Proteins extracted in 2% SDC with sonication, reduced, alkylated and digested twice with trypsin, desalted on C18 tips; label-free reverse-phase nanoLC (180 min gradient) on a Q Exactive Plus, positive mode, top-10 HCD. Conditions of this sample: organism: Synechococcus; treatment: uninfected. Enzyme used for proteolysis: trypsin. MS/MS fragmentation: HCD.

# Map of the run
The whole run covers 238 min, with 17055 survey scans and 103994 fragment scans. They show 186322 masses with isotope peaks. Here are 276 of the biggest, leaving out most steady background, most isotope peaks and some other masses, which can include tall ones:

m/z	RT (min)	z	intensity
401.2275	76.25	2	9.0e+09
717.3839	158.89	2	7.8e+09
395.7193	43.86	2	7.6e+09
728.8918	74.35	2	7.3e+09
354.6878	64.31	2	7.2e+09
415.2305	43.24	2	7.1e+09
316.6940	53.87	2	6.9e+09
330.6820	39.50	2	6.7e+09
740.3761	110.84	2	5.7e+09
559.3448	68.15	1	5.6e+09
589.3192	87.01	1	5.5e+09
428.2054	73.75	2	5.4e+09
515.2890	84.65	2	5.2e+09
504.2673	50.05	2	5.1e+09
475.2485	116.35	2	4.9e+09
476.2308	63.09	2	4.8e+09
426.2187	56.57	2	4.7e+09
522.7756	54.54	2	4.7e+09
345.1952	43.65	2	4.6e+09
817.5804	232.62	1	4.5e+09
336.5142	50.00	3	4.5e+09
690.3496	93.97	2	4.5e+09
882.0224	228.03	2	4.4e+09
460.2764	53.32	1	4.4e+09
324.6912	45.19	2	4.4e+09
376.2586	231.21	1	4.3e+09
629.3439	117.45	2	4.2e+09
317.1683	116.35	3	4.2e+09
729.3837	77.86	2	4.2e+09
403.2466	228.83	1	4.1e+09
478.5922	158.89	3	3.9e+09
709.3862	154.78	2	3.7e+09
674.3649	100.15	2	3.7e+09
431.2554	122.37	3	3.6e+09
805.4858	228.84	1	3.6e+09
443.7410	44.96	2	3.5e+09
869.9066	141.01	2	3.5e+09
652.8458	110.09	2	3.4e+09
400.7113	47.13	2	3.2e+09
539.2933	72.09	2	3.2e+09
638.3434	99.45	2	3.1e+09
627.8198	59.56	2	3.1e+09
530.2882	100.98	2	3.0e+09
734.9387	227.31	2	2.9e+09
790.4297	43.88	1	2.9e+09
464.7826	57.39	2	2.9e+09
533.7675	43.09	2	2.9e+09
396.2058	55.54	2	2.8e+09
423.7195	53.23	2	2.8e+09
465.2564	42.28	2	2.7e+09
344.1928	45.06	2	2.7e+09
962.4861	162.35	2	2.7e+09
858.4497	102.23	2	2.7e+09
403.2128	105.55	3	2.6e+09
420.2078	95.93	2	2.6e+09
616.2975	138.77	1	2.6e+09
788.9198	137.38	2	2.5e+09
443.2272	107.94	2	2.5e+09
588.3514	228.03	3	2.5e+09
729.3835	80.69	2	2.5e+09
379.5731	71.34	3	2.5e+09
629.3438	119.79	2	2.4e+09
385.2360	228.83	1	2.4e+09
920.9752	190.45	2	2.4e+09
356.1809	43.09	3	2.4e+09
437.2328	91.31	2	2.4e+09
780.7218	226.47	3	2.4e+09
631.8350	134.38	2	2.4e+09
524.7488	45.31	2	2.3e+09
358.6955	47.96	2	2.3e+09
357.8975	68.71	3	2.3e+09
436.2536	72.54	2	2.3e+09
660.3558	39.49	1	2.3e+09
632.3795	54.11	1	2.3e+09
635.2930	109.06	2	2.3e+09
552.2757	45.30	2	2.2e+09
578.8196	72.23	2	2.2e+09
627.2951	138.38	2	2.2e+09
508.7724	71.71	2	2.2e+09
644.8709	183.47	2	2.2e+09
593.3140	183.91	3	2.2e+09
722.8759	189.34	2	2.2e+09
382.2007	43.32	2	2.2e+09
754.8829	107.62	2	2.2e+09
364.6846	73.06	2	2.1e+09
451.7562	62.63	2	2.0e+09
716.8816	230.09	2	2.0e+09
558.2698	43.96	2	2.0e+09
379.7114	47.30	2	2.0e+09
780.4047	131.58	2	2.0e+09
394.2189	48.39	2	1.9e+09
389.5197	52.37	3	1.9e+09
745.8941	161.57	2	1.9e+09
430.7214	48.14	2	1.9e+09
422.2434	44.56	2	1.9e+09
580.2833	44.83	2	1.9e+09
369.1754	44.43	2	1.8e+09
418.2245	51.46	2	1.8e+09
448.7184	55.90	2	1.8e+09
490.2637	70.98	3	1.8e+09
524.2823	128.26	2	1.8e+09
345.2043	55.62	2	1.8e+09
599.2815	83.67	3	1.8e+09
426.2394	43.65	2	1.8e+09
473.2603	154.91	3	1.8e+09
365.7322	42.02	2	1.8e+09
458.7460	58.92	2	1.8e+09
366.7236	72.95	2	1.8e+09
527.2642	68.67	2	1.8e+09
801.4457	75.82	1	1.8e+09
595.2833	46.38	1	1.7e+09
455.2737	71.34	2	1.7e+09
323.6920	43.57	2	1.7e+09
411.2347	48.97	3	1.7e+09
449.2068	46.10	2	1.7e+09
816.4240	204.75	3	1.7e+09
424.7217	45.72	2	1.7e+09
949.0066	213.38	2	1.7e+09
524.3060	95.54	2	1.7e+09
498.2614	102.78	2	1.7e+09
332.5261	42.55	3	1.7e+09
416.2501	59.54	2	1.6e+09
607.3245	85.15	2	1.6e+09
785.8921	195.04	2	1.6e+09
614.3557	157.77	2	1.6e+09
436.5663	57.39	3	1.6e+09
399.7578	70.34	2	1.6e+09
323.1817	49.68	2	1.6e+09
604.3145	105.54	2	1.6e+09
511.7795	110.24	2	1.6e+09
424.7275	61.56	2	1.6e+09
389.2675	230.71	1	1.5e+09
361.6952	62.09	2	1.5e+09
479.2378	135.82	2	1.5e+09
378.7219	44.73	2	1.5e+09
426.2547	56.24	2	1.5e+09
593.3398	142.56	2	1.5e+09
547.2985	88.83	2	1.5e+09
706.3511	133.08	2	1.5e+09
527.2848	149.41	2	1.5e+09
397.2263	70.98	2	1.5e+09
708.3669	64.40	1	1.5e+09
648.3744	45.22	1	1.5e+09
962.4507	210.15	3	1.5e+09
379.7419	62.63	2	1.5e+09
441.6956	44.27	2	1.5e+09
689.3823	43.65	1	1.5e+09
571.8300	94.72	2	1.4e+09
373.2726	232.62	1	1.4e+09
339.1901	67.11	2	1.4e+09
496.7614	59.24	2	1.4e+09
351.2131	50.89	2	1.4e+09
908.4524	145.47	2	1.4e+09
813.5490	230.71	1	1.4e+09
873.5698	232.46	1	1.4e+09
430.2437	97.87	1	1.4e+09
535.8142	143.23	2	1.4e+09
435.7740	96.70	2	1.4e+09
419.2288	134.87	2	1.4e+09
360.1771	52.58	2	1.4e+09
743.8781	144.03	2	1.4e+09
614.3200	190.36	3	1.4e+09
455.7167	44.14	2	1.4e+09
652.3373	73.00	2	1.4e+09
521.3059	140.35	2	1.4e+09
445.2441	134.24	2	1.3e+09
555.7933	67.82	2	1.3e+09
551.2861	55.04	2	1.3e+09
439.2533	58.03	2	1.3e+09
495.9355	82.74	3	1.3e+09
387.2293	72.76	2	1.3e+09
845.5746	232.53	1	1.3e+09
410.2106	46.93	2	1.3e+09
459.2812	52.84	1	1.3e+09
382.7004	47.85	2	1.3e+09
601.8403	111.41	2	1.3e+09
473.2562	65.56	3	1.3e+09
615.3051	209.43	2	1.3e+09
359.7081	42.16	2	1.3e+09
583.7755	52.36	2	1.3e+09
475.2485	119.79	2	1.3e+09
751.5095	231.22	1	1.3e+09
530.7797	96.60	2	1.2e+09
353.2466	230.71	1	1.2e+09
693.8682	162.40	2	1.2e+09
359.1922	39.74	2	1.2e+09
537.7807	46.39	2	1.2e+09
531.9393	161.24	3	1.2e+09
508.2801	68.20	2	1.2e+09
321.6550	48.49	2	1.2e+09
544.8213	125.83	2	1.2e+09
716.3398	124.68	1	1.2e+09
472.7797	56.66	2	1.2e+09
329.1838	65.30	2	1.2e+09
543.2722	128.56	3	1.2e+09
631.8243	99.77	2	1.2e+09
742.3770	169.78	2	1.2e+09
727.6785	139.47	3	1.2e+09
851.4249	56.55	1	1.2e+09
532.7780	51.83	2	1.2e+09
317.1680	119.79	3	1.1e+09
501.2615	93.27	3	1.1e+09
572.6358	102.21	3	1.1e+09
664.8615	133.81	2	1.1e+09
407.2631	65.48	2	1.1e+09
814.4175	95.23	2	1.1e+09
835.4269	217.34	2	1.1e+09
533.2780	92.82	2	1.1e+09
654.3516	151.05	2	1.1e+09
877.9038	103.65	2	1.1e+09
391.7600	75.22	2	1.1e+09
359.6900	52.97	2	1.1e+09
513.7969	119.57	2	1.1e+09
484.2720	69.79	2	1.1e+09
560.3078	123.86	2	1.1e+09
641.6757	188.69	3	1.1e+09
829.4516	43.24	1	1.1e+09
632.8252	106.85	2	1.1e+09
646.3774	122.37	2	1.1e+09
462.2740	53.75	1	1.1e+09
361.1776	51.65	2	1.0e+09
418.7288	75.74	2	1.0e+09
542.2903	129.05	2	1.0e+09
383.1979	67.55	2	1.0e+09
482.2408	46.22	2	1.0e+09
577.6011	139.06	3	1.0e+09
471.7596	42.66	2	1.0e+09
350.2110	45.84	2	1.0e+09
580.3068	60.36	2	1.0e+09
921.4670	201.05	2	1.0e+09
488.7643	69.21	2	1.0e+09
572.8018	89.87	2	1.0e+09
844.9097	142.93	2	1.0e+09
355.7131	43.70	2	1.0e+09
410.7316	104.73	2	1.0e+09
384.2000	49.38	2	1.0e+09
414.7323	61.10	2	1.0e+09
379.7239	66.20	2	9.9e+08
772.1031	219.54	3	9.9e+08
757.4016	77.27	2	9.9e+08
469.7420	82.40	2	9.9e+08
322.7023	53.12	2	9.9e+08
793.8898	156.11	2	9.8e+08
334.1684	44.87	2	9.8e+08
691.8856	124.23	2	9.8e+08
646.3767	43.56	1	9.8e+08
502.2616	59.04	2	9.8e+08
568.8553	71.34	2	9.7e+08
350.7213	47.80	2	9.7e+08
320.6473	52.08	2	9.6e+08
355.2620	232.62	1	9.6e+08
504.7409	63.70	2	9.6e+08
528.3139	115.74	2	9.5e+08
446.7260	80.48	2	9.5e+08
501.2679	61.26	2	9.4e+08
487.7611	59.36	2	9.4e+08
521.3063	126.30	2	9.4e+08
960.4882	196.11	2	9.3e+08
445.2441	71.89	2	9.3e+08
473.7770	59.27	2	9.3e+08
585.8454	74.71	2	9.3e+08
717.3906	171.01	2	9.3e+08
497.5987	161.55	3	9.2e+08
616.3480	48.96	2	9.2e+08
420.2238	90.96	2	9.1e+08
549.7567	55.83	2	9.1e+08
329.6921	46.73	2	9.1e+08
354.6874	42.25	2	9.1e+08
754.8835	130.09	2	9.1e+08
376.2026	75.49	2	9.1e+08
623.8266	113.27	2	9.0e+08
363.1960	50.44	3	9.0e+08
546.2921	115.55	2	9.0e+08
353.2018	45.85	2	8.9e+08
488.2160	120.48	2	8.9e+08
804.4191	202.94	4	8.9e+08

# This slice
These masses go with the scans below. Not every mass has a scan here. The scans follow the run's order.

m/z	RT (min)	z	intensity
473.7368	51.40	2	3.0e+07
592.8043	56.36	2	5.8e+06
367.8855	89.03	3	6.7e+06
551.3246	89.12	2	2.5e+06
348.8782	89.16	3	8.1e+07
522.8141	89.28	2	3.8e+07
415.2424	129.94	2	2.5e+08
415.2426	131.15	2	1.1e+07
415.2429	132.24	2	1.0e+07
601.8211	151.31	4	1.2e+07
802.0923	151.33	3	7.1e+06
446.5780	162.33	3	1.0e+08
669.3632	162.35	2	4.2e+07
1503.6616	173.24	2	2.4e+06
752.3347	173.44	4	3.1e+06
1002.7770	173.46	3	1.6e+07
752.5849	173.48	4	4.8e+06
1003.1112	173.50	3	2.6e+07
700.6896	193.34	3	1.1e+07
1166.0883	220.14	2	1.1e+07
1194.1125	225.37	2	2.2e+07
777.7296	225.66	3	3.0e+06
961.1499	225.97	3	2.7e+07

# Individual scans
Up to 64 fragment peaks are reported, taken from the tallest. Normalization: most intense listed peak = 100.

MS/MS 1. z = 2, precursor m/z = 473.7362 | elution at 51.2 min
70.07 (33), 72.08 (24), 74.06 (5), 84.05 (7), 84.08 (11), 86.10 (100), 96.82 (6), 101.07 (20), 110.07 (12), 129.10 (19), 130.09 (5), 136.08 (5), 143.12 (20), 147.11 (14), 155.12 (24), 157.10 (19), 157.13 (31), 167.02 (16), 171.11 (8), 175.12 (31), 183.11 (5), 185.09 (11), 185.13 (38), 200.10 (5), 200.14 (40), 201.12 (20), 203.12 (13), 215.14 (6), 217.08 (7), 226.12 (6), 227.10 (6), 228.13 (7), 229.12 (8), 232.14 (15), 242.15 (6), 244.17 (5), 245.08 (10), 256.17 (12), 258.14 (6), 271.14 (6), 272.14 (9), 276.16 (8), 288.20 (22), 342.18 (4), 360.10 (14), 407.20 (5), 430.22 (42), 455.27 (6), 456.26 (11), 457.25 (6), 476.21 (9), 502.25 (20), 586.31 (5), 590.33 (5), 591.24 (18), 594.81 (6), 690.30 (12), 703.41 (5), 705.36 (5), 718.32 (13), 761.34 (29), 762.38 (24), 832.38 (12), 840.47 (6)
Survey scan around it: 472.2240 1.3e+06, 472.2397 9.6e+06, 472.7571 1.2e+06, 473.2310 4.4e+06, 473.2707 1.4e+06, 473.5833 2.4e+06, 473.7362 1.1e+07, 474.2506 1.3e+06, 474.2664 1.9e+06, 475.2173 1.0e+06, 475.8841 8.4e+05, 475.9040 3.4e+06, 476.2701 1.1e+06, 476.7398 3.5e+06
Best hit: SPGGAAVMEK (near certain, 99%)
Identified fragments:
- 147.11: y1
- 276.16: y2
- 407.20: y3
- 705.36: y7
- 762.38: y8
- 430.22: y9^2+
- 185.09: b2
- 129.10: y1-H2O
- 130.09: y1-NH3
- 258.14: y2-H2O
- 157.10: a2
- 200.10: int(GAA)
- 242.15: int(AAV)
- 70.07: immonium P
- 72.08: immonium V
- 84.05: immonium E-H2O
- 84.08: immonium K-NH3

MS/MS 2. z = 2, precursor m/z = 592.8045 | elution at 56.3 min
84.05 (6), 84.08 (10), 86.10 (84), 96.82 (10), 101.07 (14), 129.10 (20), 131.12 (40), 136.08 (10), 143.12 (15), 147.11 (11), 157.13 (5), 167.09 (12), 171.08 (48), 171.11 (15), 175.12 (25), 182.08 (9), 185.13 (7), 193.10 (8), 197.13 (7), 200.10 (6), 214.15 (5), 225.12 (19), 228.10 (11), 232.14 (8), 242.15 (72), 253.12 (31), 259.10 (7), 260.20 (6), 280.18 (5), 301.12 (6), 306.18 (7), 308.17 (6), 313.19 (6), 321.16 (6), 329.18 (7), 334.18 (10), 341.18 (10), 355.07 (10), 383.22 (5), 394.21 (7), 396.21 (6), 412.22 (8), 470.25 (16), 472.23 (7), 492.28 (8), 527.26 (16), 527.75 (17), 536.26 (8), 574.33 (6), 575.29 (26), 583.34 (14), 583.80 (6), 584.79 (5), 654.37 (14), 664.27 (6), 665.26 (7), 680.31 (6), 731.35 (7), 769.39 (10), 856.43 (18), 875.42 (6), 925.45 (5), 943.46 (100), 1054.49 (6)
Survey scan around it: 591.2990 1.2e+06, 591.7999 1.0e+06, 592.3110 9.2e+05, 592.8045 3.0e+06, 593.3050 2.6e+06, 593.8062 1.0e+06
Best hit: LQSSDALSHAR (near certain, 99%)
Identified fragments:
- 175.12: y1
- 383.22: y3
- 470.25: y4
- 654.37: y6
- 769.39: y7
- 856.43: y8
- 943.46: y9
- 472.23: y9^2+
- 536.26: y10^2+
- 242.15: b2
- 329.18: b3
- 925.45: y9-H2O
- 1054.49: y10-NH3
- 527.26: y10-H2O^2+
- 527.75: y10-NH3^2+
- 225.12: b2-NH3
- 214.15: a2
- 583.80: precursor-H2O^2+
- 157.13: int(AL-CO)
- 185.13: int(AL)
- 84.05: immonium Q-NH3
- 86.10: immonium L/I
- 101.07: immonium Q

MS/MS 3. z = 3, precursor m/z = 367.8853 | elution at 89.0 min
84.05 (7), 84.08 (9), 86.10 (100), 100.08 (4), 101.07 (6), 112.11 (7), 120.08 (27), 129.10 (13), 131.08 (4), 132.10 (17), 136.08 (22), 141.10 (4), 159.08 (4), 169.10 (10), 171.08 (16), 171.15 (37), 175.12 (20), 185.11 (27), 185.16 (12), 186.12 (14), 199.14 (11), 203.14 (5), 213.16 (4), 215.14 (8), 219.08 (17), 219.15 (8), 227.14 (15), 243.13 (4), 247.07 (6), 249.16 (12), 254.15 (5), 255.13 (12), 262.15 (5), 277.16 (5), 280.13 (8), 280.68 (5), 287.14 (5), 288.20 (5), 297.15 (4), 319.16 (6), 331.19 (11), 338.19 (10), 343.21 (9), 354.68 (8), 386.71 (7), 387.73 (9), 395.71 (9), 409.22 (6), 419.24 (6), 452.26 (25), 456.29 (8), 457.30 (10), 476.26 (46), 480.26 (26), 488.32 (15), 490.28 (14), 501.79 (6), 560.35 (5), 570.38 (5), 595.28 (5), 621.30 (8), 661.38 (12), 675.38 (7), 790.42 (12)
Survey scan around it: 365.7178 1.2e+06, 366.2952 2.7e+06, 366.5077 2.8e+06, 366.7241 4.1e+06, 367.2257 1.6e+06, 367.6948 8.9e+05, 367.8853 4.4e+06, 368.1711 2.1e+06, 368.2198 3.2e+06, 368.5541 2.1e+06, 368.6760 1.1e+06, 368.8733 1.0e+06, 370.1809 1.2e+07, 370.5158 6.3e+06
Best hit: VVIEK(cam)PFGR (very likely, 90%)
Identified fragments:
- 175.12: y1
- 476.26: y4
- 661.38: y5
- 331.19: y5^2+
- 790.42: y6
- 395.71: y6^2+
- 452.26: y7^2+
- 501.79: y8^2+
- 199.14: b2
- 386.71: y6-H2O^2+
- 171.15: a2
- 185.16: int(VI-CO)
- 213.16: int(VI)
- 215.14: int(IE-CO)
- 243.13: int(IE)
- 84.05: immonium E-H2O
- 86.10: immonium L/I
- 120.08: immonium F

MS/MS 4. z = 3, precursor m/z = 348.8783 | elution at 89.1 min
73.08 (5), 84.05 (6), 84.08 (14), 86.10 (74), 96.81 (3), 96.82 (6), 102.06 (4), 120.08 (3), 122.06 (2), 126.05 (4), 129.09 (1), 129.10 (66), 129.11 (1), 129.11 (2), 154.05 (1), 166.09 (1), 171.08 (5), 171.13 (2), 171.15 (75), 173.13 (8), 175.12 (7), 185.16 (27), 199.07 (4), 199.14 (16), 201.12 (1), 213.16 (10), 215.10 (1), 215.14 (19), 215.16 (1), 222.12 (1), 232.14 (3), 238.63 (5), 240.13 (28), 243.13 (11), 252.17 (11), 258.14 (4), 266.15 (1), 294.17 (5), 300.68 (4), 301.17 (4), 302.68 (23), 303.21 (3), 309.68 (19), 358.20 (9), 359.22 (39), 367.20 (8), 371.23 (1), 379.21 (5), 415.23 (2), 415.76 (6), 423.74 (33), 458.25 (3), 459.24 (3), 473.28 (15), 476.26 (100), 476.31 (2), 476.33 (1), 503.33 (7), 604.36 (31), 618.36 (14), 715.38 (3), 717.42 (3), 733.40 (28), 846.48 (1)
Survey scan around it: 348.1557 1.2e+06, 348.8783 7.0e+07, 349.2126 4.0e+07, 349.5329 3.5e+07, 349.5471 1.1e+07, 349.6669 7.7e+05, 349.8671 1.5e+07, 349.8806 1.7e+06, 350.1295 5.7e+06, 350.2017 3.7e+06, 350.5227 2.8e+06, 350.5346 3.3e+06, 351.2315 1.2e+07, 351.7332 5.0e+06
Relative to scan 3, the neutral mass is about 57.02 Da lighter. Shared peaks include scan 3's b2, y1 and y4. Shifted by that mass, divided by the ion's charge: that scan's y5 to 604.36, y5^2+ to 302.68, y6 to 733.40, y6^2+ to 367.20, y7^2+ to 423.74.
Best hit: VVIEKPFGR (near certain, 99%)
Identified fragments:
- 175.12: y1
- 232.14: y2
- 379.21: y3
- 476.26: y4
- 238.63: y4^2+
- 604.36: y5
- 302.68: y5^2+
- 733.40: y6
- 367.20: y6^2+
- 846.48: y7
- 423.74: y7^2+
- 473.28: y8^2+
- 199.14: b2
- 458.25: y4-H2O
- 459.24: y4-NH3
- 294.17: y5-NH3^2+
- 715.38: y6-H2O
- 358.20: y6-H2O^2+
- 415.23: y7-NH3^2+
- 171.15: a2
- 185.16: int(VI-CO)
- 213.16: int(VI)
- 215.14: int(IE-CO)
- 240.13: int(EK-H2O)
- 243.13: int(IE)
- 258.14: int(EK)
- 371.23: int(IEK)
- 84.05: immonium E-H2O
- 84.08: immonium K-NH3
- 86.10: immonium L/I
- 102.06: immonium E
- 120.08: immonium F
- 129.11: immonium R

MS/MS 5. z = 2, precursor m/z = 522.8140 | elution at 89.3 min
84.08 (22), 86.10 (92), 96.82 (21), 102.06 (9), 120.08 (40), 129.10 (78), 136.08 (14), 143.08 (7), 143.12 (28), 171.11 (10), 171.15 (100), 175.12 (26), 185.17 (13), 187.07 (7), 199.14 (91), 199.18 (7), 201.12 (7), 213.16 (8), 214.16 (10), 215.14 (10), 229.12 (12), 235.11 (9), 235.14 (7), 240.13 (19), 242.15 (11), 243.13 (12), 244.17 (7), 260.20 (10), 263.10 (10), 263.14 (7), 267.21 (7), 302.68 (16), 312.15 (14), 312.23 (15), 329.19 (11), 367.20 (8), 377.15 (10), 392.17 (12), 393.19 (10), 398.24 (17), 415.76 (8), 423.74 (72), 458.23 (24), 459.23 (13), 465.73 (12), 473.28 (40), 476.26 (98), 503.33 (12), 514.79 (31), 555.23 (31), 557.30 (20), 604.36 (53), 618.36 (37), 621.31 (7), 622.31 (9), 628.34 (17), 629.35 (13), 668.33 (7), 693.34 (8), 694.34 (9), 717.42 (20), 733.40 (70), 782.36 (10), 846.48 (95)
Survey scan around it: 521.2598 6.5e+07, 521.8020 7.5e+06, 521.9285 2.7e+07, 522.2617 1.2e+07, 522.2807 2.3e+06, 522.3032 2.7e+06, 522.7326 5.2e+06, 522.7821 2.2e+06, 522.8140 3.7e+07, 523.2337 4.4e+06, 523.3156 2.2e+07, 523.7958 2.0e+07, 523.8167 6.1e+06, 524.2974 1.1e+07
Same neutral mass as scan 4, in a different charge state and at about the same time. Recurring here: scan 4's y4, y5, y5^2+, y6, y6^2+, y7, y7^2+ and y8^2+.
Best hit: VVIEKPFGR (near certain, 99%)
Identified fragments:
- 175.12: y1
- 476.26: y4
- 604.36: y5
- 302.68: y5^2+
- 733.40: y6
- 367.20: y6^2+
- 846.48: y7
- 423.74: y7^2+
- 473.28: y8^2+
- 199.14: b2
- 312.23: b3
- 398.24: b7-H2O^2+
- 171.15: a2
- 185.17: int(VI-CO)
- 213.16: int(VI)
- 215.14: int(IE-CO)
- 243.13: int(IE)
- 84.08: immonium K-NH3
- 86.10: immonium L/I
- 102.06: immonium E
- 120.08: immonium F

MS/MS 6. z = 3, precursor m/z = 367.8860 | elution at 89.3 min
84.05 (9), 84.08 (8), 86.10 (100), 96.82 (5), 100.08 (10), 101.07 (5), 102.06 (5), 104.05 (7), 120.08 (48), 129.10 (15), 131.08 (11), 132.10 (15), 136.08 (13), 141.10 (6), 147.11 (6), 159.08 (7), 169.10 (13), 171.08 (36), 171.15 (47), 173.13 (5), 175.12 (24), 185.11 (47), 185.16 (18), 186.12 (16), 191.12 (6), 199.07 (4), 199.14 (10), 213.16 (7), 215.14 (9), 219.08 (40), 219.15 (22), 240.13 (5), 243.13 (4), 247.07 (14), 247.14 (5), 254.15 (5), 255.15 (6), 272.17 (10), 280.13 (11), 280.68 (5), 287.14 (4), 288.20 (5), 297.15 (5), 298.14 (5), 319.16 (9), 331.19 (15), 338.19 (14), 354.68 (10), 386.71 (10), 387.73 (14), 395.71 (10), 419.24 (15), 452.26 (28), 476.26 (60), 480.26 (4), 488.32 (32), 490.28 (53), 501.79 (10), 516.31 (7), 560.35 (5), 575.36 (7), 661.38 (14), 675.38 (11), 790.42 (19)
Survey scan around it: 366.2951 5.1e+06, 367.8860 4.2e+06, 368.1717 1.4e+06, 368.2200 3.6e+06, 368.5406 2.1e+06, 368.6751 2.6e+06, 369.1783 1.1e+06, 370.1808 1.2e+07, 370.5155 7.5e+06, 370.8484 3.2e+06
Same precursor as scan 3 and at about the same time. Shared peaks include scan 3's y1, y4, y5, y5^2+, y6, y6^2+, y7^2+ and y8^2+.
Best hit: VVIEK(cam)PFGR (very likely, 90%)
Identified fragments:
- 175.12: y1
- 476.26: y4
- 661.38: y5
- 331.19: y5^2+
- 790.42: y6
- 395.71: y6^2+
- 452.26: y7^2+
- 501.79: y8^2+
- 199.14: b2
- 386.71: y6-H2O^2+
- 171.15: a2
- 84.05: immonium E-H2O
- 86.10: immonium L/I
- 102.06: immonium E
- 120.08: immonium F

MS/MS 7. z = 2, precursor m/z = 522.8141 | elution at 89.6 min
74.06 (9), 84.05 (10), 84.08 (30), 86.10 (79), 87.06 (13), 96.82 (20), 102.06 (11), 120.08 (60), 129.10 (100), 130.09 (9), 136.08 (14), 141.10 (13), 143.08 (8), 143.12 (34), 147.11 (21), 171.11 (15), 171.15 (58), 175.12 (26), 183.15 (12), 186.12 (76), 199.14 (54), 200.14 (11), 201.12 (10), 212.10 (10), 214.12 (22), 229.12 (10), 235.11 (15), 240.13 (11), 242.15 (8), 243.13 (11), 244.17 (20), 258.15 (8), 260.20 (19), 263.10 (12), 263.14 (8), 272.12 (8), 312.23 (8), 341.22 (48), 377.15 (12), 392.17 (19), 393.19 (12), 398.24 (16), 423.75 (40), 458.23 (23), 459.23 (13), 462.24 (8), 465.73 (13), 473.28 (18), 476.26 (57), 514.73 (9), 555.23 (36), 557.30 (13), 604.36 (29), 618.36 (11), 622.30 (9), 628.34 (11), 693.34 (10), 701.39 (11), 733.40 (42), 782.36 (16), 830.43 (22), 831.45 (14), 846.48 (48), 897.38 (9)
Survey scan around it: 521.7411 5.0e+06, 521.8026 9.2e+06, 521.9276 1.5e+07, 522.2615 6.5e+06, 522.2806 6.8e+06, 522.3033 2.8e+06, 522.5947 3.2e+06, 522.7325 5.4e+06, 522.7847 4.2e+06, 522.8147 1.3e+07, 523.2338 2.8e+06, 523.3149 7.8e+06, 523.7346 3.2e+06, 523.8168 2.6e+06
The same precursor as scan 5 and at about the same time. Recurring here: that scan's b3, y1, y4, y5, y6, y7, y7^2+ and y8^2+.
Best hit: VVIEKPFGR (near certain, 99%)
Identified fragments:
- 175.12: y1
- 476.26: y4
- 604.36: y5
- 733.40: y6
- 846.48: y7
- 423.75: y7^2+
- 473.28: y8^2+
- 199.14: b2
- 312.23: b3
- 459.23: y4-NH3
- 398.24: b7-H2O^2+
- 171.15: a2
- 84.05: immonium E-H2O
- 84.08: immonium K-NH3
- 86.10: immonium L/I
- 102.06: immonium E
- 120.08: immonium F

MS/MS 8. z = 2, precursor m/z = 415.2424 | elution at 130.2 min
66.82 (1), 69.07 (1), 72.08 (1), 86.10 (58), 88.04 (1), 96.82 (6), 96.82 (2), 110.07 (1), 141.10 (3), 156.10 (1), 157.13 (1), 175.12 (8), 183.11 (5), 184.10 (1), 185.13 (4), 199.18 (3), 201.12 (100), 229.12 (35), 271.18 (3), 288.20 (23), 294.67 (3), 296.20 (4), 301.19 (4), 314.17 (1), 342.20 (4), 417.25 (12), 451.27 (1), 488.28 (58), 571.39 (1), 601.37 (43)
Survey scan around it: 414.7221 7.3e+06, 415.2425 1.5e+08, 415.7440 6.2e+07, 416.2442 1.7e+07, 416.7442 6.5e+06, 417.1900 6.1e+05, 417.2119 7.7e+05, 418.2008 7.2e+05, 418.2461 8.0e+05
Best hit: DLIAEIR (likely, 75%)
Identified fragments:
- 175.12: y1
- 288.20: y2
- 417.25: y3
- 488.28: y4
- 601.37: y5
- 301.19: y5^2+
- 229.12: b2
- 342.20: b3
- 271.18: y2-NH3
- 88.04: a1
- 201.12: a2
- 157.13: int(IA-CO)
- 185.13: int(IA)
- 314.17: int(IAE)
- 86.10: immonium L/I

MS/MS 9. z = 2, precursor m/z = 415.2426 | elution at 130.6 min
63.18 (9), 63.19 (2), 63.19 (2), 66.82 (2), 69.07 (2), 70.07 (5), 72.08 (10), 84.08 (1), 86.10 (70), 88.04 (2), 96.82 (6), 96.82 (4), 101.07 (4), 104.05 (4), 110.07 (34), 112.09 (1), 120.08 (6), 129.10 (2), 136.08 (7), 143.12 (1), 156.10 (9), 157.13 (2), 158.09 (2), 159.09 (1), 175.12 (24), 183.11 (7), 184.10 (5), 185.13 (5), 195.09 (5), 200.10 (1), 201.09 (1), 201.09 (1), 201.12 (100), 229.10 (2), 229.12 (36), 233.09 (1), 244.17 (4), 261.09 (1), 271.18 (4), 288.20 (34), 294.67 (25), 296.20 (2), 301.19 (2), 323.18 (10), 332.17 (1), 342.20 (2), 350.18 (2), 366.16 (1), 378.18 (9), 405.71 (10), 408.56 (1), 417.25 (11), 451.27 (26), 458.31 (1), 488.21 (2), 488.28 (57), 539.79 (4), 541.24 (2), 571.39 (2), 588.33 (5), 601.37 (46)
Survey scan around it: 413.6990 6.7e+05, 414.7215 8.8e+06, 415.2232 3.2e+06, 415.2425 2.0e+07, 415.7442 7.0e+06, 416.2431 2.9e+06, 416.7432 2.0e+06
Best hit: DLIAEIR (likely, 70%)
Identified fragments:
- 175.12: y1
- 288.20: y2
- 417.25: y3
- 488.28: y4
- 601.37: y5
- 301.19: y5^2+
- 229.12: b2
- 342.20: b3
- 158.09: y1-NH3
- 271.18: y2-NH3
- 88.04: a1
- 201.12: a2
- 157.13: int(IA-CO)
- 185.13: int(IA)
- 201.09: int(AE)
- 86.10: immonium L/I
- 112.09: immonium R-NH3

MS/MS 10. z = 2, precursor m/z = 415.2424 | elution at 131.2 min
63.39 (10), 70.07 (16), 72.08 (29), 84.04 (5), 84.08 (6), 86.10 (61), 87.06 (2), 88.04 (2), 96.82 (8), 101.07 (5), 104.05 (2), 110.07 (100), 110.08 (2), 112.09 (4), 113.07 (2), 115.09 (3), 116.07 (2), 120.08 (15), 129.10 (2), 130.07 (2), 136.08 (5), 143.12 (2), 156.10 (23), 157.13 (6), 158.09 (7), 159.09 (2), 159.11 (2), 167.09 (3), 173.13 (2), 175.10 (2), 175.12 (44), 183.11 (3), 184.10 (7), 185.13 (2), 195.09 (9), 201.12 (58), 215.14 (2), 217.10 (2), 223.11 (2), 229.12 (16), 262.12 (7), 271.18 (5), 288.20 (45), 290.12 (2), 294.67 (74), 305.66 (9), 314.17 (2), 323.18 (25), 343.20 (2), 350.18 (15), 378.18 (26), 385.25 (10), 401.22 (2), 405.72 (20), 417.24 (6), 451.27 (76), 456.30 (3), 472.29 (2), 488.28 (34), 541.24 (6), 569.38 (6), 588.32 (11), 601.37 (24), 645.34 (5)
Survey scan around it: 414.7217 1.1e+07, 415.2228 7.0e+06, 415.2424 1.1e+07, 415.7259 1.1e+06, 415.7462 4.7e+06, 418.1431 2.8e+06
Best hit: DLIAEIR (likely, 75%)
Identified fragments:
- 175.12: y1
- 288.20: y2
- 417.24: y3
- 488.28: y4
- 601.37: y5
- 229.12: b2
- 158.09: y1-NH3
- 271.18: y2-NH3
- 88.04: a1
- 201.12: a2
- 314.17: int(IAE)
- 84.04: immonium E-H2O
- 86.10: immonium L/I
- 112.09: immonium R-NH3

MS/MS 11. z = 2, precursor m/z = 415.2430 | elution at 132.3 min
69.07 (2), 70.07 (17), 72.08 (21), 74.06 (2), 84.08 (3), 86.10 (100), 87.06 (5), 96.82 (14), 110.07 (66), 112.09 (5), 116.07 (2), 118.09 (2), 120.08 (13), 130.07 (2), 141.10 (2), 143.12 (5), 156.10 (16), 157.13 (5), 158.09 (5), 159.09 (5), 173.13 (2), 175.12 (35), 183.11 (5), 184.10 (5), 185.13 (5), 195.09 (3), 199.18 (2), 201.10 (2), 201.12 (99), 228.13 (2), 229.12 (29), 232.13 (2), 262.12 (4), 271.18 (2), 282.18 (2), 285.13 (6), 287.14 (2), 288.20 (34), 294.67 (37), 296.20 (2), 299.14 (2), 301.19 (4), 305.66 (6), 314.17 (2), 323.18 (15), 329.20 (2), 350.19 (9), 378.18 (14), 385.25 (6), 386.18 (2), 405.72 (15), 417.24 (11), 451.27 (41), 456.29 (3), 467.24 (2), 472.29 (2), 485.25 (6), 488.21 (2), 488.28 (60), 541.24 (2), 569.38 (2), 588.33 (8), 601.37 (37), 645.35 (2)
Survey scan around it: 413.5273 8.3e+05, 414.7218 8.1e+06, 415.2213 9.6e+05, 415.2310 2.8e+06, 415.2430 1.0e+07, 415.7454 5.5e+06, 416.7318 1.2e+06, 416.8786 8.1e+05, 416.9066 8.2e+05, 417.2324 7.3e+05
Best hit: DLIAEIR (likely, 80%)
Identified fragments:
- 175.12: y1
- 288.20: y2
- 417.24: y3
- 488.28: y4
- 601.37: y5
- 301.19: y5^2+
- 229.12: b2
- 158.09: y1-NH3
- 271.18: y2-NH3
- 201.12: a2
- 157.13: int(IA-CO)
- 185.13: int(IA)
- 314.17: int(IAE)
- 86.10: immonium L/I
- 112.09: immonium R-NH3

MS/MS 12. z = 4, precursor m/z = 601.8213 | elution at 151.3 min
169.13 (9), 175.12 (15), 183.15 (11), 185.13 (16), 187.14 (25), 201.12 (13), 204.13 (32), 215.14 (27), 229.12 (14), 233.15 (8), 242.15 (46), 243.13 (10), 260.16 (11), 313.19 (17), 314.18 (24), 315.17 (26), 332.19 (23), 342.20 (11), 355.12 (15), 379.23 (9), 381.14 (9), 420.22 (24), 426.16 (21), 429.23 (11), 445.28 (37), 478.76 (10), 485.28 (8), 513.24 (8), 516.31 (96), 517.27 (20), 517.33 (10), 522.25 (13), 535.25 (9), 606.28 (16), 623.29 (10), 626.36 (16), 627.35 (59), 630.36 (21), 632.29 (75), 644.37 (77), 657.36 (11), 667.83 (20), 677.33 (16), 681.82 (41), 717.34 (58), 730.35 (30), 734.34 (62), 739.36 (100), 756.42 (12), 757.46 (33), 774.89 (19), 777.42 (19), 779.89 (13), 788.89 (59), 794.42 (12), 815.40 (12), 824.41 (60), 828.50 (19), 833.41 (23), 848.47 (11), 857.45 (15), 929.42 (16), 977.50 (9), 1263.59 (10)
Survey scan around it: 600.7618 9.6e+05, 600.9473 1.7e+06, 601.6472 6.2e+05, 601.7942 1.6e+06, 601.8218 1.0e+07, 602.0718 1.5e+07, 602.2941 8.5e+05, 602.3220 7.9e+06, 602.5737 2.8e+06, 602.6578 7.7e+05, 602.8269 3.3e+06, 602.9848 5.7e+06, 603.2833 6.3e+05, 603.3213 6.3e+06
Best hit: LTPIEQHHAETYGVALQALQGK (very likely, 90%)
Identified fragments:
- 204.13: y2
- 332.19: y3
- 445.28: y4
- 516.31: y5
- 644.37: y6
- 757.46: y7
- 379.23: y7^2+
- 828.50: y8
- 215.14: b2
- 739.36: b13^2+
- 788.89: b14^2+
- 824.41: b15^2+
- 314.18: y3-H2O
- 315.17: y3-NH3
- 627.35: y6-NH3
- 730.35: b13-H2O^2+
- 779.89: b14-H2O^2+
- 815.40: b15-H2O^2+
- 187.14: a2
- 185.13: int(AL)
- 242.15: int(LQ)
- 243.13: int(IE)
- 313.19: int(ALQ)

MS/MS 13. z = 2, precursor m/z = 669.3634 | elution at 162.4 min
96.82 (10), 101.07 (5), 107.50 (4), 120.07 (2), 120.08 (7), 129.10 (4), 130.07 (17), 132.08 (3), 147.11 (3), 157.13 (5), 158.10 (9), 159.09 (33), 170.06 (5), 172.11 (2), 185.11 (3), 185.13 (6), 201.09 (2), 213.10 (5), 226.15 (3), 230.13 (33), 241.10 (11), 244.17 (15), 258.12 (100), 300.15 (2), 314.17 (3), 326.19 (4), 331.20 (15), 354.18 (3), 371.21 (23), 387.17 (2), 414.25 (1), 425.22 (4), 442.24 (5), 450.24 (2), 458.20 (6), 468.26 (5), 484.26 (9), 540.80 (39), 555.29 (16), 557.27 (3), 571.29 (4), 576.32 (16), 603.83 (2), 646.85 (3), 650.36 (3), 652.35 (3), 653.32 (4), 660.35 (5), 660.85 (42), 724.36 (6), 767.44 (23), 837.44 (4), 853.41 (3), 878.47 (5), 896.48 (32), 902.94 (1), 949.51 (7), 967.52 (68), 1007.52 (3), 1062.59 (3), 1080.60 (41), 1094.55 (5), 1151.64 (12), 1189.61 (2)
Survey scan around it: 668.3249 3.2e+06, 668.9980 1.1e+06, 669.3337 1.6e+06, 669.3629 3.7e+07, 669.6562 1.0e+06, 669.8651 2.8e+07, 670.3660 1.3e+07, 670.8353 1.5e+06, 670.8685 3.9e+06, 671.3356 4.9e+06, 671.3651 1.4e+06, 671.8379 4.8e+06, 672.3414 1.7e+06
Best hit: WAIAEVLSHSPK (near certain, 99%)
Identified fragments:
- 147.11: y1
- 244.17: y2
- 331.20: y3
- 468.26: y4
- 555.29: y5
- 767.44: y7
- 896.48: y8
- 967.52: y9
- 484.26: y9^2+
- 1080.60: y10
- 540.80: y10^2+
- 1151.64: y11
- 576.32: y11^2+
- 258.12: b2
- 371.21: b3
- 442.24: b4
- 571.29: b5
- 129.10: y1-H2O
- 226.15: y2-H2O
- 314.17: y3-NH3
- 450.24: y4-H2O
- 650.36: y6-H2O
- 878.47: y8-H2O
- 949.51: y9-H2O
- 1062.59: y10-H2O
- 652.35: b6-H2O
- 230.13: a2
- 660.35: precursor-H2O^2+
- 660.85: precursor-NH3^2+
- 157.13: int(AI-CO)
- 185.13: int(AI)
- 201.09: int(AE)
- 300.15: int(AEV)
- 425.22: int(LSHS)
- 159.09: immonium W

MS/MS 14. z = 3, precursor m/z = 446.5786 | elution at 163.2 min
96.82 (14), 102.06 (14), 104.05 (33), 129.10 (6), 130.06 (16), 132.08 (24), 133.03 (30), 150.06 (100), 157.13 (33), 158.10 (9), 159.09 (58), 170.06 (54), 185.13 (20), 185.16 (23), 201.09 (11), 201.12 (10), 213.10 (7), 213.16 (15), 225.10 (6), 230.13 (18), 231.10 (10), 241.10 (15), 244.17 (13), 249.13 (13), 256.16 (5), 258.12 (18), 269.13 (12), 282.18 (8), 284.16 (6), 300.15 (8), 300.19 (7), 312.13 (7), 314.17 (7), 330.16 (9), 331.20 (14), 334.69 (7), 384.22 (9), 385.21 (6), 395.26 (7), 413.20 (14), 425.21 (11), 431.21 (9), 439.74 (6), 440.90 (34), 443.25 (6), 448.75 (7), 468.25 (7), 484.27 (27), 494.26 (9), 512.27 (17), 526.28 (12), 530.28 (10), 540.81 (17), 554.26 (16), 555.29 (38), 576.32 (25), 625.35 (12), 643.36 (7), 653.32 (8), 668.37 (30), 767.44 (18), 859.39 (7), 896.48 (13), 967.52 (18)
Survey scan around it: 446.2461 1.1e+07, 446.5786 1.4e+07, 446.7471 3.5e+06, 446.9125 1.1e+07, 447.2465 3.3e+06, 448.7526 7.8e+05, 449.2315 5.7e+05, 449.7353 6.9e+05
Same neutral mass as scan 13, in a different charge state. Recurring here: that scan's y4, y5, y7, y8, y9, y9^2+, y10^2+ and y11^2+.
Best hit: WAIAEVLSHSPK (near certain, 99%)
Identified fragments:
- 244.17: y2
- 331.20: y3
- 468.25: y4
- 555.29: y5
- 668.37: y6
- 334.69: y6^2+
- 767.44: y7
- 384.22: y7^2+
- 896.48: y8
- 448.75: y8^2+
- 967.52: y9
- 484.27: y9^2+
- 540.81: y10^2+
- 576.32: y11^2+
- 258.12: b2
- 129.10: y1-H2O
- 314.17: y3-NH3
- 439.74: y8-H2O^2+
- 230.13: a2
- 440.90: precursor-NH3^3+
- 256.16: int(AIA)
- 282.18: int(VLS-H2O)
- 300.15: int(AEV)
- 300.19: int(VLS)
- 312.13: int(SHS)
- 385.21: int(AIAE)
- 425.21: int(LSHS)
- 102.06: immonium E
- 159.09: immonium W

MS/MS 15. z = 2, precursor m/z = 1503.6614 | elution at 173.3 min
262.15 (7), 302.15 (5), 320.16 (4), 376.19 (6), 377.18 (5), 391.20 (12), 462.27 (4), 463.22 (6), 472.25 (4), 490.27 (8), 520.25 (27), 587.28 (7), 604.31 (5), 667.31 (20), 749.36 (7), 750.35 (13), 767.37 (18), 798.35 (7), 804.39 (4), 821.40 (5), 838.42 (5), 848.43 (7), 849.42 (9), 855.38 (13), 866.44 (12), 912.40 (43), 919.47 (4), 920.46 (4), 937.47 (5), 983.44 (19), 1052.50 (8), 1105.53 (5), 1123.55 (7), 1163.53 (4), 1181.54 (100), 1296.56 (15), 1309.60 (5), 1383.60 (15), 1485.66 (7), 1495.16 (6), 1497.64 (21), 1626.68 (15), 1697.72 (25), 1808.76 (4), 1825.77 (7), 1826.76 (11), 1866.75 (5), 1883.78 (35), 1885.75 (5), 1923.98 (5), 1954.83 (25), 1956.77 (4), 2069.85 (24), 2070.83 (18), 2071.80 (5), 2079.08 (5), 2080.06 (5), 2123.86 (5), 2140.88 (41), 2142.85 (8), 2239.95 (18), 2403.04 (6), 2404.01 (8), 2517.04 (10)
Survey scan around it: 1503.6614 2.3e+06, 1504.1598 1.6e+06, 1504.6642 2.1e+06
Best hit: FTAAVNYVADAGEAENSDPTAGGMFGSNSR (near certain, 99%)
Identified fragments:
- 262.15: y2
- 376.19: y3
- 463.22: y4
- 520.25: y5
- 667.31: y6
- 798.35: y7
- 855.38: y8
- 912.40: y9
- 983.44: y10
- 1181.54: y12
- 1296.56: y13
- 1383.60: y14
- 1497.64: y15
- 1626.68: y16
- 1697.72: y17
- 1826.76: y18
- 1883.78: y19
- 1954.83: y20
- 2069.85: y21
- 2140.88: y22
- 2239.95: y23
- 2517.04: y25
- 320.16: b3
- 391.20: b4
- 490.27: b5
- 604.31: b6
- 767.37: b7
- 866.44: b8
- 937.47: b9
- 1052.50: b10
- 1123.55: b11
- 1309.60: b13
- 1825.77: b18
- 1866.75: y19-NH3
- 2123.86: y22-NH3
- 302.15: b3-H2O
- 472.25: b5-H2O
- 587.28: b6-NH3
- 749.36: b7-H2O
- 750.35: b7-NH3
- 848.43: b8-H2O
- 849.42: b8-NH3
- 919.47: b9-H2O
- 920.46: b9-NH3
- 1105.53: b11-H2O
- 1163.53: b12-NH3
- 1808.76: b18-NH3
- 462.27: a5
- 1495.16: precursor-NH3^2+
- 377.18: int(VNY)

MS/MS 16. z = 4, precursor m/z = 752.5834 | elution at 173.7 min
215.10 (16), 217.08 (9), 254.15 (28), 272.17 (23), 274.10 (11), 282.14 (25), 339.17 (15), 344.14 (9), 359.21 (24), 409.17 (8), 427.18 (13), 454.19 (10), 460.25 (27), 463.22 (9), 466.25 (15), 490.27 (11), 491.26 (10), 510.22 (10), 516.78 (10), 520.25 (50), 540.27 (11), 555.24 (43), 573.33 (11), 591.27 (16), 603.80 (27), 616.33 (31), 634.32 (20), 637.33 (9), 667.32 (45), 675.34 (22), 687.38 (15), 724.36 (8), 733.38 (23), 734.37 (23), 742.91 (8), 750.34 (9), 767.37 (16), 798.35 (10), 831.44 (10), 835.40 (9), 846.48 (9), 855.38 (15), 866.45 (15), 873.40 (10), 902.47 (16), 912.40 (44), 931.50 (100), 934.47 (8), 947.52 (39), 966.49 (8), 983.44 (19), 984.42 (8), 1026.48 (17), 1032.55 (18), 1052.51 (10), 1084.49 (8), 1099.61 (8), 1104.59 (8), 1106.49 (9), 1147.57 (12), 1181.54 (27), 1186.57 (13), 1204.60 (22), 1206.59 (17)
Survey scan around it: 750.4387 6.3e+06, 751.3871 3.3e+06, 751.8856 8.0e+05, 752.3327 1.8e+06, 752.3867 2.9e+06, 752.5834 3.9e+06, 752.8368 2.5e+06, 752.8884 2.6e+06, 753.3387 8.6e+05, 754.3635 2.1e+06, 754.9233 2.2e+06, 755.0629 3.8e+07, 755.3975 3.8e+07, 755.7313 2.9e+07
Best hit: FTAAVNYVADAGEAENSDPTAGGMFGSNSR picked at isotope +1 (likely, 75%) or FTAAVNYVADAGEAEN(deam)SDPTAGGMFGSNSR (long shot, 10%)
Deamidation and a 13C precursor both add about 1 Da.
Identified fragments, assuming the first:
- 463.22: y4
- 520.25: y5
- 667.32: y6
- 798.35: y7
- 855.38: y8
- 912.40: y9
- 983.44: y10
- 1084.49: y11
- 1181.54: y12
- 591.27: y12^2+
- 490.27: b5
- 767.37: b7
- 866.45: b8
- 1052.51: b10
- 750.34: b7-NH3

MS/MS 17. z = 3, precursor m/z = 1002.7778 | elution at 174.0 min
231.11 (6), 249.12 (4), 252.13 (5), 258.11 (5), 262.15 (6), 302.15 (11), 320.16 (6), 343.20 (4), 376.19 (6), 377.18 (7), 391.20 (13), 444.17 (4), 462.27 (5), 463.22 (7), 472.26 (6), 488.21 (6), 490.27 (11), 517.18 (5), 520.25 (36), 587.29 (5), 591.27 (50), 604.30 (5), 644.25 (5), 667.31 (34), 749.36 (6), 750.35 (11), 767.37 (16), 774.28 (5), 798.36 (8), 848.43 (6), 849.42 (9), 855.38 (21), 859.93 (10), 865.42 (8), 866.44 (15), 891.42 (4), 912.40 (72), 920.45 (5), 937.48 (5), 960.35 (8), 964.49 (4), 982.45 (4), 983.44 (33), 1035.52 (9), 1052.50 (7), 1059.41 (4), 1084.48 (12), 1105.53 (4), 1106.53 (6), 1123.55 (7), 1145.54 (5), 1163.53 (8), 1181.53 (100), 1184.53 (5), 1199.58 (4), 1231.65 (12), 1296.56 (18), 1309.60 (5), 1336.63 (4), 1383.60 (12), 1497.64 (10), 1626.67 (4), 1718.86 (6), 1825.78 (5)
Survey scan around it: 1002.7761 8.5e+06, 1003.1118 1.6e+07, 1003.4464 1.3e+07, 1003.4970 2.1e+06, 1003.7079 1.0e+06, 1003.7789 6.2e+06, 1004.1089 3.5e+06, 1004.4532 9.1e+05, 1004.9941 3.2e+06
The same neutral mass as scan 15, in a different charge state. Recurring here: scan 15's y8, y9, y10, y12, y13, y14, y15 and y16.
Best hit: FTAAVNYVADAGEAENSDPTAGGMFGSNSR (near certain, 99%)
Identified fragments:
- 262.15: y2
- 376.19: y3
- 463.22: y4
- 520.25: y5
- 667.31: y6
- 798.36: y7
- 855.38: y8
- 912.40: y9
- 983.44: y10
- 1084.48: y11
- 1181.53: y12
- 591.27: y12^2+
- 1296.56: y13
- 1383.60: y14
- 1497.64: y15
- 1626.67: y16
- 249.12: b2
- 320.16: b3
- 391.20: b4
- 490.27: b5
- 604.30: b6
- 767.37: b7
- 866.44: b8
- 937.48: b9
- 1052.50: b10
- 1123.55: b11
- 1309.60: b13
- 1825.78: b18
- 231.11: b2-H2O
- 302.15: b3-H2O
- 472.26: b5-H2O
- 587.29: b6-NH3
- 749.36: b7-H2O
- 750.35: b7-NH3
- 848.43: b8-H2O
- 920.45: b9-NH3
- 1105.53: b11-H2O
- 1163.53: b12-NH3
- 462.27: a5
- 258.11: int(ADA)
- 343.20: int(TAAV)
- 377.18: int(VNY)
- 444.17: int(EAEN)
- 1106.53: b11-H2O 13C

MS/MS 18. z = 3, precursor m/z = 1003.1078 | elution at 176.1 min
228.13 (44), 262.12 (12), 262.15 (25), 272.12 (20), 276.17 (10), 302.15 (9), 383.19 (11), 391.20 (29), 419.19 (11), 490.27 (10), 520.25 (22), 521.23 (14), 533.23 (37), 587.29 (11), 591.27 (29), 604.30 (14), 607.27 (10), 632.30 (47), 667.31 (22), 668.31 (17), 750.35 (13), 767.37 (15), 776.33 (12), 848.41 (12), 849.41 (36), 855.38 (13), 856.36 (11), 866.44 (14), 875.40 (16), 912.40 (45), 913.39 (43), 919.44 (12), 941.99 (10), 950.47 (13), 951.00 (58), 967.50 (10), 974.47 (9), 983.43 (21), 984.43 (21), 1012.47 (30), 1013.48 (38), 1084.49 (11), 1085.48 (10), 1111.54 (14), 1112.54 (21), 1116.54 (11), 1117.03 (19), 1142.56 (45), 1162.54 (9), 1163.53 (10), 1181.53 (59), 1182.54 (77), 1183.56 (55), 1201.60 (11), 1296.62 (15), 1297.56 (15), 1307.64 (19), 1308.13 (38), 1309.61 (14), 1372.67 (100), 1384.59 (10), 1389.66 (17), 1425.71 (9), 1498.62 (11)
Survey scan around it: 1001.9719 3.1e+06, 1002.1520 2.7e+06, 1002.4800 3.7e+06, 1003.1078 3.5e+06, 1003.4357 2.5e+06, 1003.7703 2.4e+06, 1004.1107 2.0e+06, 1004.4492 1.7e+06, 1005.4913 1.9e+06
Best hit: FTAAVNYVADAGEAEN(deam)SDPTAGGMFGSNSR (toss-up, 45%) or FTAAVNYVADAGEAENSDPTAGGMFGSNSR picked at isotope +1 (long shot, 10%)
Identified fragments, assuming the first:
- 262.15: y2
- 520.25: y5
- 667.31: y6
- 855.38: y8
- 912.40: y9
- 983.43: y10
- 1084.49: y11
- 1181.53: y12
- 591.27: y12^2+
- 1498.62: y15
- 391.20: b4
- 490.27: b5
- 604.30: b6
- 767.37: b7
- 866.44: b8
- 1309.61: b13
- 419.19: y8-H2O^2+
- 302.15: b3-H2O
- 750.35: b7-NH3
- 849.41: b8-NH3
- 1163.53: b12-NH3
- 984.43: y10 13C
- 1182.54: y12 13C

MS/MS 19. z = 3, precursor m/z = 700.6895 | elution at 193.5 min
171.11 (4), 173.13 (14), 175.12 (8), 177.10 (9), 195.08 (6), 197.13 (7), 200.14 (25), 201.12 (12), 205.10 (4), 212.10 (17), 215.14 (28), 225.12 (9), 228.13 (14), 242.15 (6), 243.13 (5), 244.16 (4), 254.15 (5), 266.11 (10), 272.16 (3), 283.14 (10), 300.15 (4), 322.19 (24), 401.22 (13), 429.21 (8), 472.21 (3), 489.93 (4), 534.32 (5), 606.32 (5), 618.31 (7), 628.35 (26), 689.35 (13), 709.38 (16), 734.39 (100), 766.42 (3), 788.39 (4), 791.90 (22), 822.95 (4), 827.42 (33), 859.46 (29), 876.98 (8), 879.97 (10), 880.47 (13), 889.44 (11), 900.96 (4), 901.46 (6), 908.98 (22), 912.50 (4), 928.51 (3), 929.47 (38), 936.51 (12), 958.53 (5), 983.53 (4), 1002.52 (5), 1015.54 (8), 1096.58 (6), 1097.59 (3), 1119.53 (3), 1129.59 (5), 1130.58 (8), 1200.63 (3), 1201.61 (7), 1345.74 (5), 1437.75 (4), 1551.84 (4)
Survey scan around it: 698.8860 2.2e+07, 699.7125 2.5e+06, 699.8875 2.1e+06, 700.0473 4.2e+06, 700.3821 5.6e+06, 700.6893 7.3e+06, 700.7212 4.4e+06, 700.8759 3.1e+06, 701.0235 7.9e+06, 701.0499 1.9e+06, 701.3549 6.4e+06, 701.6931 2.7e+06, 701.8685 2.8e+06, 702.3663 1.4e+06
Best hit: ELGFADPDGMPLRDVLAQR (very likely, 90%)
Identified fragments:
- 175.12: y1
- 534.32: y9^2+
- 628.35: y11^2+
- 734.39: y13^2+
- 791.90: y14^2+
- 827.42: y15^2+
- 900.96: y16^2+
- 929.47: y17^2+
- 243.13: b2
- 300.15: b3
- 225.12: b2-H2O
- 429.21: b4-H2O
- 215.14: a2
- 272.16: a3
- 171.11: int(LG)
- 177.10: int(GF-CO)
- 205.10: int(GF)
- 901.46: y16^2+ 13C

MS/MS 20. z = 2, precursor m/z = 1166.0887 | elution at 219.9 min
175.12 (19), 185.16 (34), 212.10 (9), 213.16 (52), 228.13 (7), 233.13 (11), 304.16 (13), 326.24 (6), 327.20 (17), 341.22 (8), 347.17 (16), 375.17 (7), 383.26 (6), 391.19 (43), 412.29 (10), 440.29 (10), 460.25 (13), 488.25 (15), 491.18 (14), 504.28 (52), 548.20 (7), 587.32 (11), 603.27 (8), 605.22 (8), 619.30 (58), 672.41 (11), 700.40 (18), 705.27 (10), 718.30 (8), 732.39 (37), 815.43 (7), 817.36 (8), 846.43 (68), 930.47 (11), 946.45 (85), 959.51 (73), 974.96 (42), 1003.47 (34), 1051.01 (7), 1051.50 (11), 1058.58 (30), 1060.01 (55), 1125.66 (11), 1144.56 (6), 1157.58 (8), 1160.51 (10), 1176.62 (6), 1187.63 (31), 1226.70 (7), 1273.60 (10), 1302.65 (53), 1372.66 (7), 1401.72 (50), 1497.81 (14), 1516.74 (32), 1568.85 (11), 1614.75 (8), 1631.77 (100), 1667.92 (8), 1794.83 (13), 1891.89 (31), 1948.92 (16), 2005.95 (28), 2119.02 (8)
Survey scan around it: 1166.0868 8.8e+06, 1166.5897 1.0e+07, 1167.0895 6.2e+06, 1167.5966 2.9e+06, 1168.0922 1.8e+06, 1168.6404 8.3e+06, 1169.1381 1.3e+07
Best hit: IVLGGPYN(deam)DVDEVLNLDLSER (near certain, 99%)
Identified fragments:
- 175.12: y1
- 304.16: y2
- 391.19: y3
- 504.28: y4
- 619.30: y5
- 732.39: y6
- 846.43: y7
- 959.51: y8
- 1058.58: y9
- 1187.63: y10
- 1302.65: y11
- 1401.72: y12
- 1516.74: y13
- 1631.77: y14
- 1794.83: y15
- 1891.89: y16
- 946.45: y16^2+
- 1948.92: y17
- 974.96: y17^2+
- 2005.95: y18
- 1003.47: y18^2+
- 2119.02: y19
- 1060.01: y19^2+
- 213.16: b2
- 326.24: b3
- 383.26: b4
- 440.29: b5
- 700.40: b7
- 815.43: b8
- 1144.56: b11
- 1273.60: b12
- 1372.66: b13
- 1614.75: y14-NH3
- 1051.01: y19-H2O^2+
- 1051.50: y19-NH3^2+
- 185.16: a2
- 412.29: a5
- 1157.58: precursor-NH3^2+
- 212.10: int(GGP)
- 228.13: int(LN)
- 327.20: int(VLN)
- 341.22: int(LNL)
- 375.17: int(GGPY)
- 491.18: int(PYN(deam)D)
- 705.27: int(PYN(deam)DVD)

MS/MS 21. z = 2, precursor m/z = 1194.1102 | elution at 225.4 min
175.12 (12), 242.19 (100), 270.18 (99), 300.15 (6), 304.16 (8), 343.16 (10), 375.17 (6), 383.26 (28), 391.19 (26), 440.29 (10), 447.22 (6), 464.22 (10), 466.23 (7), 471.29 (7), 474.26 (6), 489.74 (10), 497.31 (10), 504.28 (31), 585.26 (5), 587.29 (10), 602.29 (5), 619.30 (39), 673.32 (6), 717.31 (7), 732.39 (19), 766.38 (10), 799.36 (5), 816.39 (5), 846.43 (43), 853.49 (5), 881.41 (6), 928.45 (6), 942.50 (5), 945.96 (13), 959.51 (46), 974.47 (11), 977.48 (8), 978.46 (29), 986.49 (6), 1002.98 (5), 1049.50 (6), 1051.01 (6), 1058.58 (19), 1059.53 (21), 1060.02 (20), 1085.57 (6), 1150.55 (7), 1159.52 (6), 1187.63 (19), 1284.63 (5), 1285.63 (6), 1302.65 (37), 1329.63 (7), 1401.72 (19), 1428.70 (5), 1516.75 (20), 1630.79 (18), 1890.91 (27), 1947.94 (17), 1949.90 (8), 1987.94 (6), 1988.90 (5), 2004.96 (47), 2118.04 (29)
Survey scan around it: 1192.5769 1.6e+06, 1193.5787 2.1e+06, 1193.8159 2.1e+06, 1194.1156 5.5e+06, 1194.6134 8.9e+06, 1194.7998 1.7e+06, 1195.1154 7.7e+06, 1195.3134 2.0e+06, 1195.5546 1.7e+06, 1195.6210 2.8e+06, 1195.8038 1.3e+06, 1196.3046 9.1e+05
Relative to scan 20, the neutral mass is about 56.04 Da heavier. Shared peaks include that scan's y6, y7, y8, y9, y10, y11, y12 and y13. Shifted by that mass, divided by the ion's charge: that scan's b12 to 1329.63, b13 to 1428.70, y16 to 1947.94 (y17 here), y16^2+ to 974.47 (y17^2+ here), y17 to 2004.96 (y18 here).
Best hit: (cam)-IVLGGPYNDVDEVLNLDLSER (toss-up, 60%)
Identified fragments:
- 175.12: y1
- 304.16: y2
- 391.19: y3
- 504.28: y4
- 619.30: y5
- 732.39: y6
- 846.43: y7
- 959.51: y8
- 1058.58: y9
- 1187.63: y10
- 1302.65: y11
- 1401.72: y12
- 1516.75: y13
- 1630.79: y14
- 1890.91: y16
- 945.96: y16^2+
- 1947.94: y17
- 974.47: y17^2+
- 2004.96: y18
- 1002.98: y18^2+
- 2118.04: y19
- 270.18: b2
- 383.26: b3
- 440.29: b4
- 497.31: b5
- 986.49: b9
- 1085.57: b10
- 1329.63: b12
- 1428.70: b13
- 1285.63: y11-NH3
- 1051.01: y19-NH3^2+
- 242.19: a2
- 375.17: int(PYN)

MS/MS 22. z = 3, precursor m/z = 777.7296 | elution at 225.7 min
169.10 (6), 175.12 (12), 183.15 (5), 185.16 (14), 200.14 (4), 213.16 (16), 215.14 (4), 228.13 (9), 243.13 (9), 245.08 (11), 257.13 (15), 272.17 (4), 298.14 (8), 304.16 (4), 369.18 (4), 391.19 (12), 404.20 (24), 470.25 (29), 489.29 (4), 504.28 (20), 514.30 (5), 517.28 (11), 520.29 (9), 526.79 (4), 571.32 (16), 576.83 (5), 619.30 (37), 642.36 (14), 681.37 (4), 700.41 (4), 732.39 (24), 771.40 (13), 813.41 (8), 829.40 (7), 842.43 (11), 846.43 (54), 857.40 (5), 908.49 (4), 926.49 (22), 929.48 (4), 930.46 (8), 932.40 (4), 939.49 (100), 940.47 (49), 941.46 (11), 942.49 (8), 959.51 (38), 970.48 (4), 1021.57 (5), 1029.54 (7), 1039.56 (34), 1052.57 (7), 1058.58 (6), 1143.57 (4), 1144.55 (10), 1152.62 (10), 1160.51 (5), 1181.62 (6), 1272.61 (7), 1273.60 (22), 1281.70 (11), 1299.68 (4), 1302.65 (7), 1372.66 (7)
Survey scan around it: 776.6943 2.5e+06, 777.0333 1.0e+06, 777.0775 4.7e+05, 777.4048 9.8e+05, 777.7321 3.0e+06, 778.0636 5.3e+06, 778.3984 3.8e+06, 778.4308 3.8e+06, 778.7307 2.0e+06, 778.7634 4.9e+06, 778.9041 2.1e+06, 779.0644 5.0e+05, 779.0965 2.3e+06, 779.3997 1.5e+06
Same neutral mass as scan 20, at another charge, but 6 min later. The peaks in common include that scan's y3, y4, y5, y6, y7, y8, y9 and y11.
Best hit: IVLGGPYN(deam)DVDEVLNLDLSER (very likely, 90%)
Identified fragments:
- 175.12: y1
- 304.16: y2
- 391.19: y3
- 504.28: y4
- 619.30: y5
- 732.39: y6
- 846.43: y7
- 959.51: y8
- 1058.58: y9
- 1302.65: y11
- 213.16: b2
- 930.46: b9
- 1144.55: b11
- 1273.60: b12
- 1372.66: b13
- 829.40: y7-NH3
- 942.49: y8-NH3
- 185.16: a2
- 228.13: int(LGG)

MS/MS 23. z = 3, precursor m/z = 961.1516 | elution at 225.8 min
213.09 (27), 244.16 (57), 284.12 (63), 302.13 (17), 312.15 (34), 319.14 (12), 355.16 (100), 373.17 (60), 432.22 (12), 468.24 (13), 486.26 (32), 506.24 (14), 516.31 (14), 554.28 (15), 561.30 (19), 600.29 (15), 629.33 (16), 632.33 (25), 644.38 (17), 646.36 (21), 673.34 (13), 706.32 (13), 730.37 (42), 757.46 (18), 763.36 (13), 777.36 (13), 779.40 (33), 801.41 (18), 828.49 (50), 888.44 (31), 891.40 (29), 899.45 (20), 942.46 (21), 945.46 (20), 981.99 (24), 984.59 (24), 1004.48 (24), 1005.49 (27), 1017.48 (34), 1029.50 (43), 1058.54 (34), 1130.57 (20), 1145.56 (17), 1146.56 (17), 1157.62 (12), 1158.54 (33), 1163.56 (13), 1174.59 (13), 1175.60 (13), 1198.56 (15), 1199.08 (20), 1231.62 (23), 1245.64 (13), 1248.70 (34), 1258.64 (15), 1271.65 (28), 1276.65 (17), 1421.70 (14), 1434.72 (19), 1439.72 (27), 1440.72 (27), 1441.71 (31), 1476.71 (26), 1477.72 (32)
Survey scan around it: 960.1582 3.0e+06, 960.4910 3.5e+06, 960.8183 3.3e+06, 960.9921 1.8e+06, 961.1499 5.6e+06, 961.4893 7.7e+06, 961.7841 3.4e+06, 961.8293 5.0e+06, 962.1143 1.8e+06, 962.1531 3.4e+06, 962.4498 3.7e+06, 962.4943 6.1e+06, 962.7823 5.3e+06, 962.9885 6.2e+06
Best hit: LGPFDYLAQGTLYPDVIESAGTNVDPK picked at isotope +1 (very likely, 90%)
Identified fragments:
- 244.16: y2
- 730.37: y7
- 801.41: y8
- 888.44: y9
- 1017.48: y10
- 1130.57: y11
- 1441.71: y14
- 1163.56: b11
- 1276.65: b12
- 1439.72: b13
- 1029.50: y20-NH3^2+
- 1145.56: b11-H2O
- 1258.64: b12-H2O
- 1421.70: b13-H2O
- 1440.72: precursor^2+
- 312.15: int(PDV)
- 554.28: int(PDVIE)
- 1146.56: b11-H2O 13C

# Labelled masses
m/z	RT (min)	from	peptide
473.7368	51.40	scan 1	SPGGAAVMEK
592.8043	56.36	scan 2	LQSSDALSHAR
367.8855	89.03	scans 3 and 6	VVIEK(cam)PFGR
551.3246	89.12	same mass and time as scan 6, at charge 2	VVIEK(cam)PFGR
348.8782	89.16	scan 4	VVIEKPFGR
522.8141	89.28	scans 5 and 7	VVIEKPFGR
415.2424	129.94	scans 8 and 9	DLIAEIR (uncertain)
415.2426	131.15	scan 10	DLIAEIR (uncertain)
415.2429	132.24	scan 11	DLIAEIR (uncertain)
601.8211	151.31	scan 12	LTPIEQHHAETYGVALQALQGK
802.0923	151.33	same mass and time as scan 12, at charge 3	LTPIEQHHAETYGVALQALQGK
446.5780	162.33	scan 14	WAIAEVLSHSPK
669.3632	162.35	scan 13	WAIAEVLSHSPK
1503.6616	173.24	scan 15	FTAAVNYVADAGEAENSDPTAGGMFGSNSR
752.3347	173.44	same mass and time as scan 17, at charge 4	FTAAVNYVADAGEAENSDPTAGGMFGSNSR
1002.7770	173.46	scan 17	FTAAVNYVADAGEAENSDPTAGGMFGSNSR
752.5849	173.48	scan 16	FTAAVNYVADAGEAENSDPTAGGMFGSNSR picked at isotope +1 (uncertain)
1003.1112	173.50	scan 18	FTAAVNYVADAGEAEN(deam)SDPTAGGMFGSNSR (only a guess)
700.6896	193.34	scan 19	ELGFADPDGMPLRDVLAQR
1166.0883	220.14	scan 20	IVLGGPYN(deam)DVDEVLNLDLSER
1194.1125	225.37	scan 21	(cam)-IVLGGPYNDVDEVLNLDLSER (uncertain)
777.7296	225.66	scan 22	IVLGGPYN(deam)DVDEVLNLDLSER
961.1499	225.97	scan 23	LGPFDYLAQGTLYPDVIESAGTNVDPK picked at isotope +1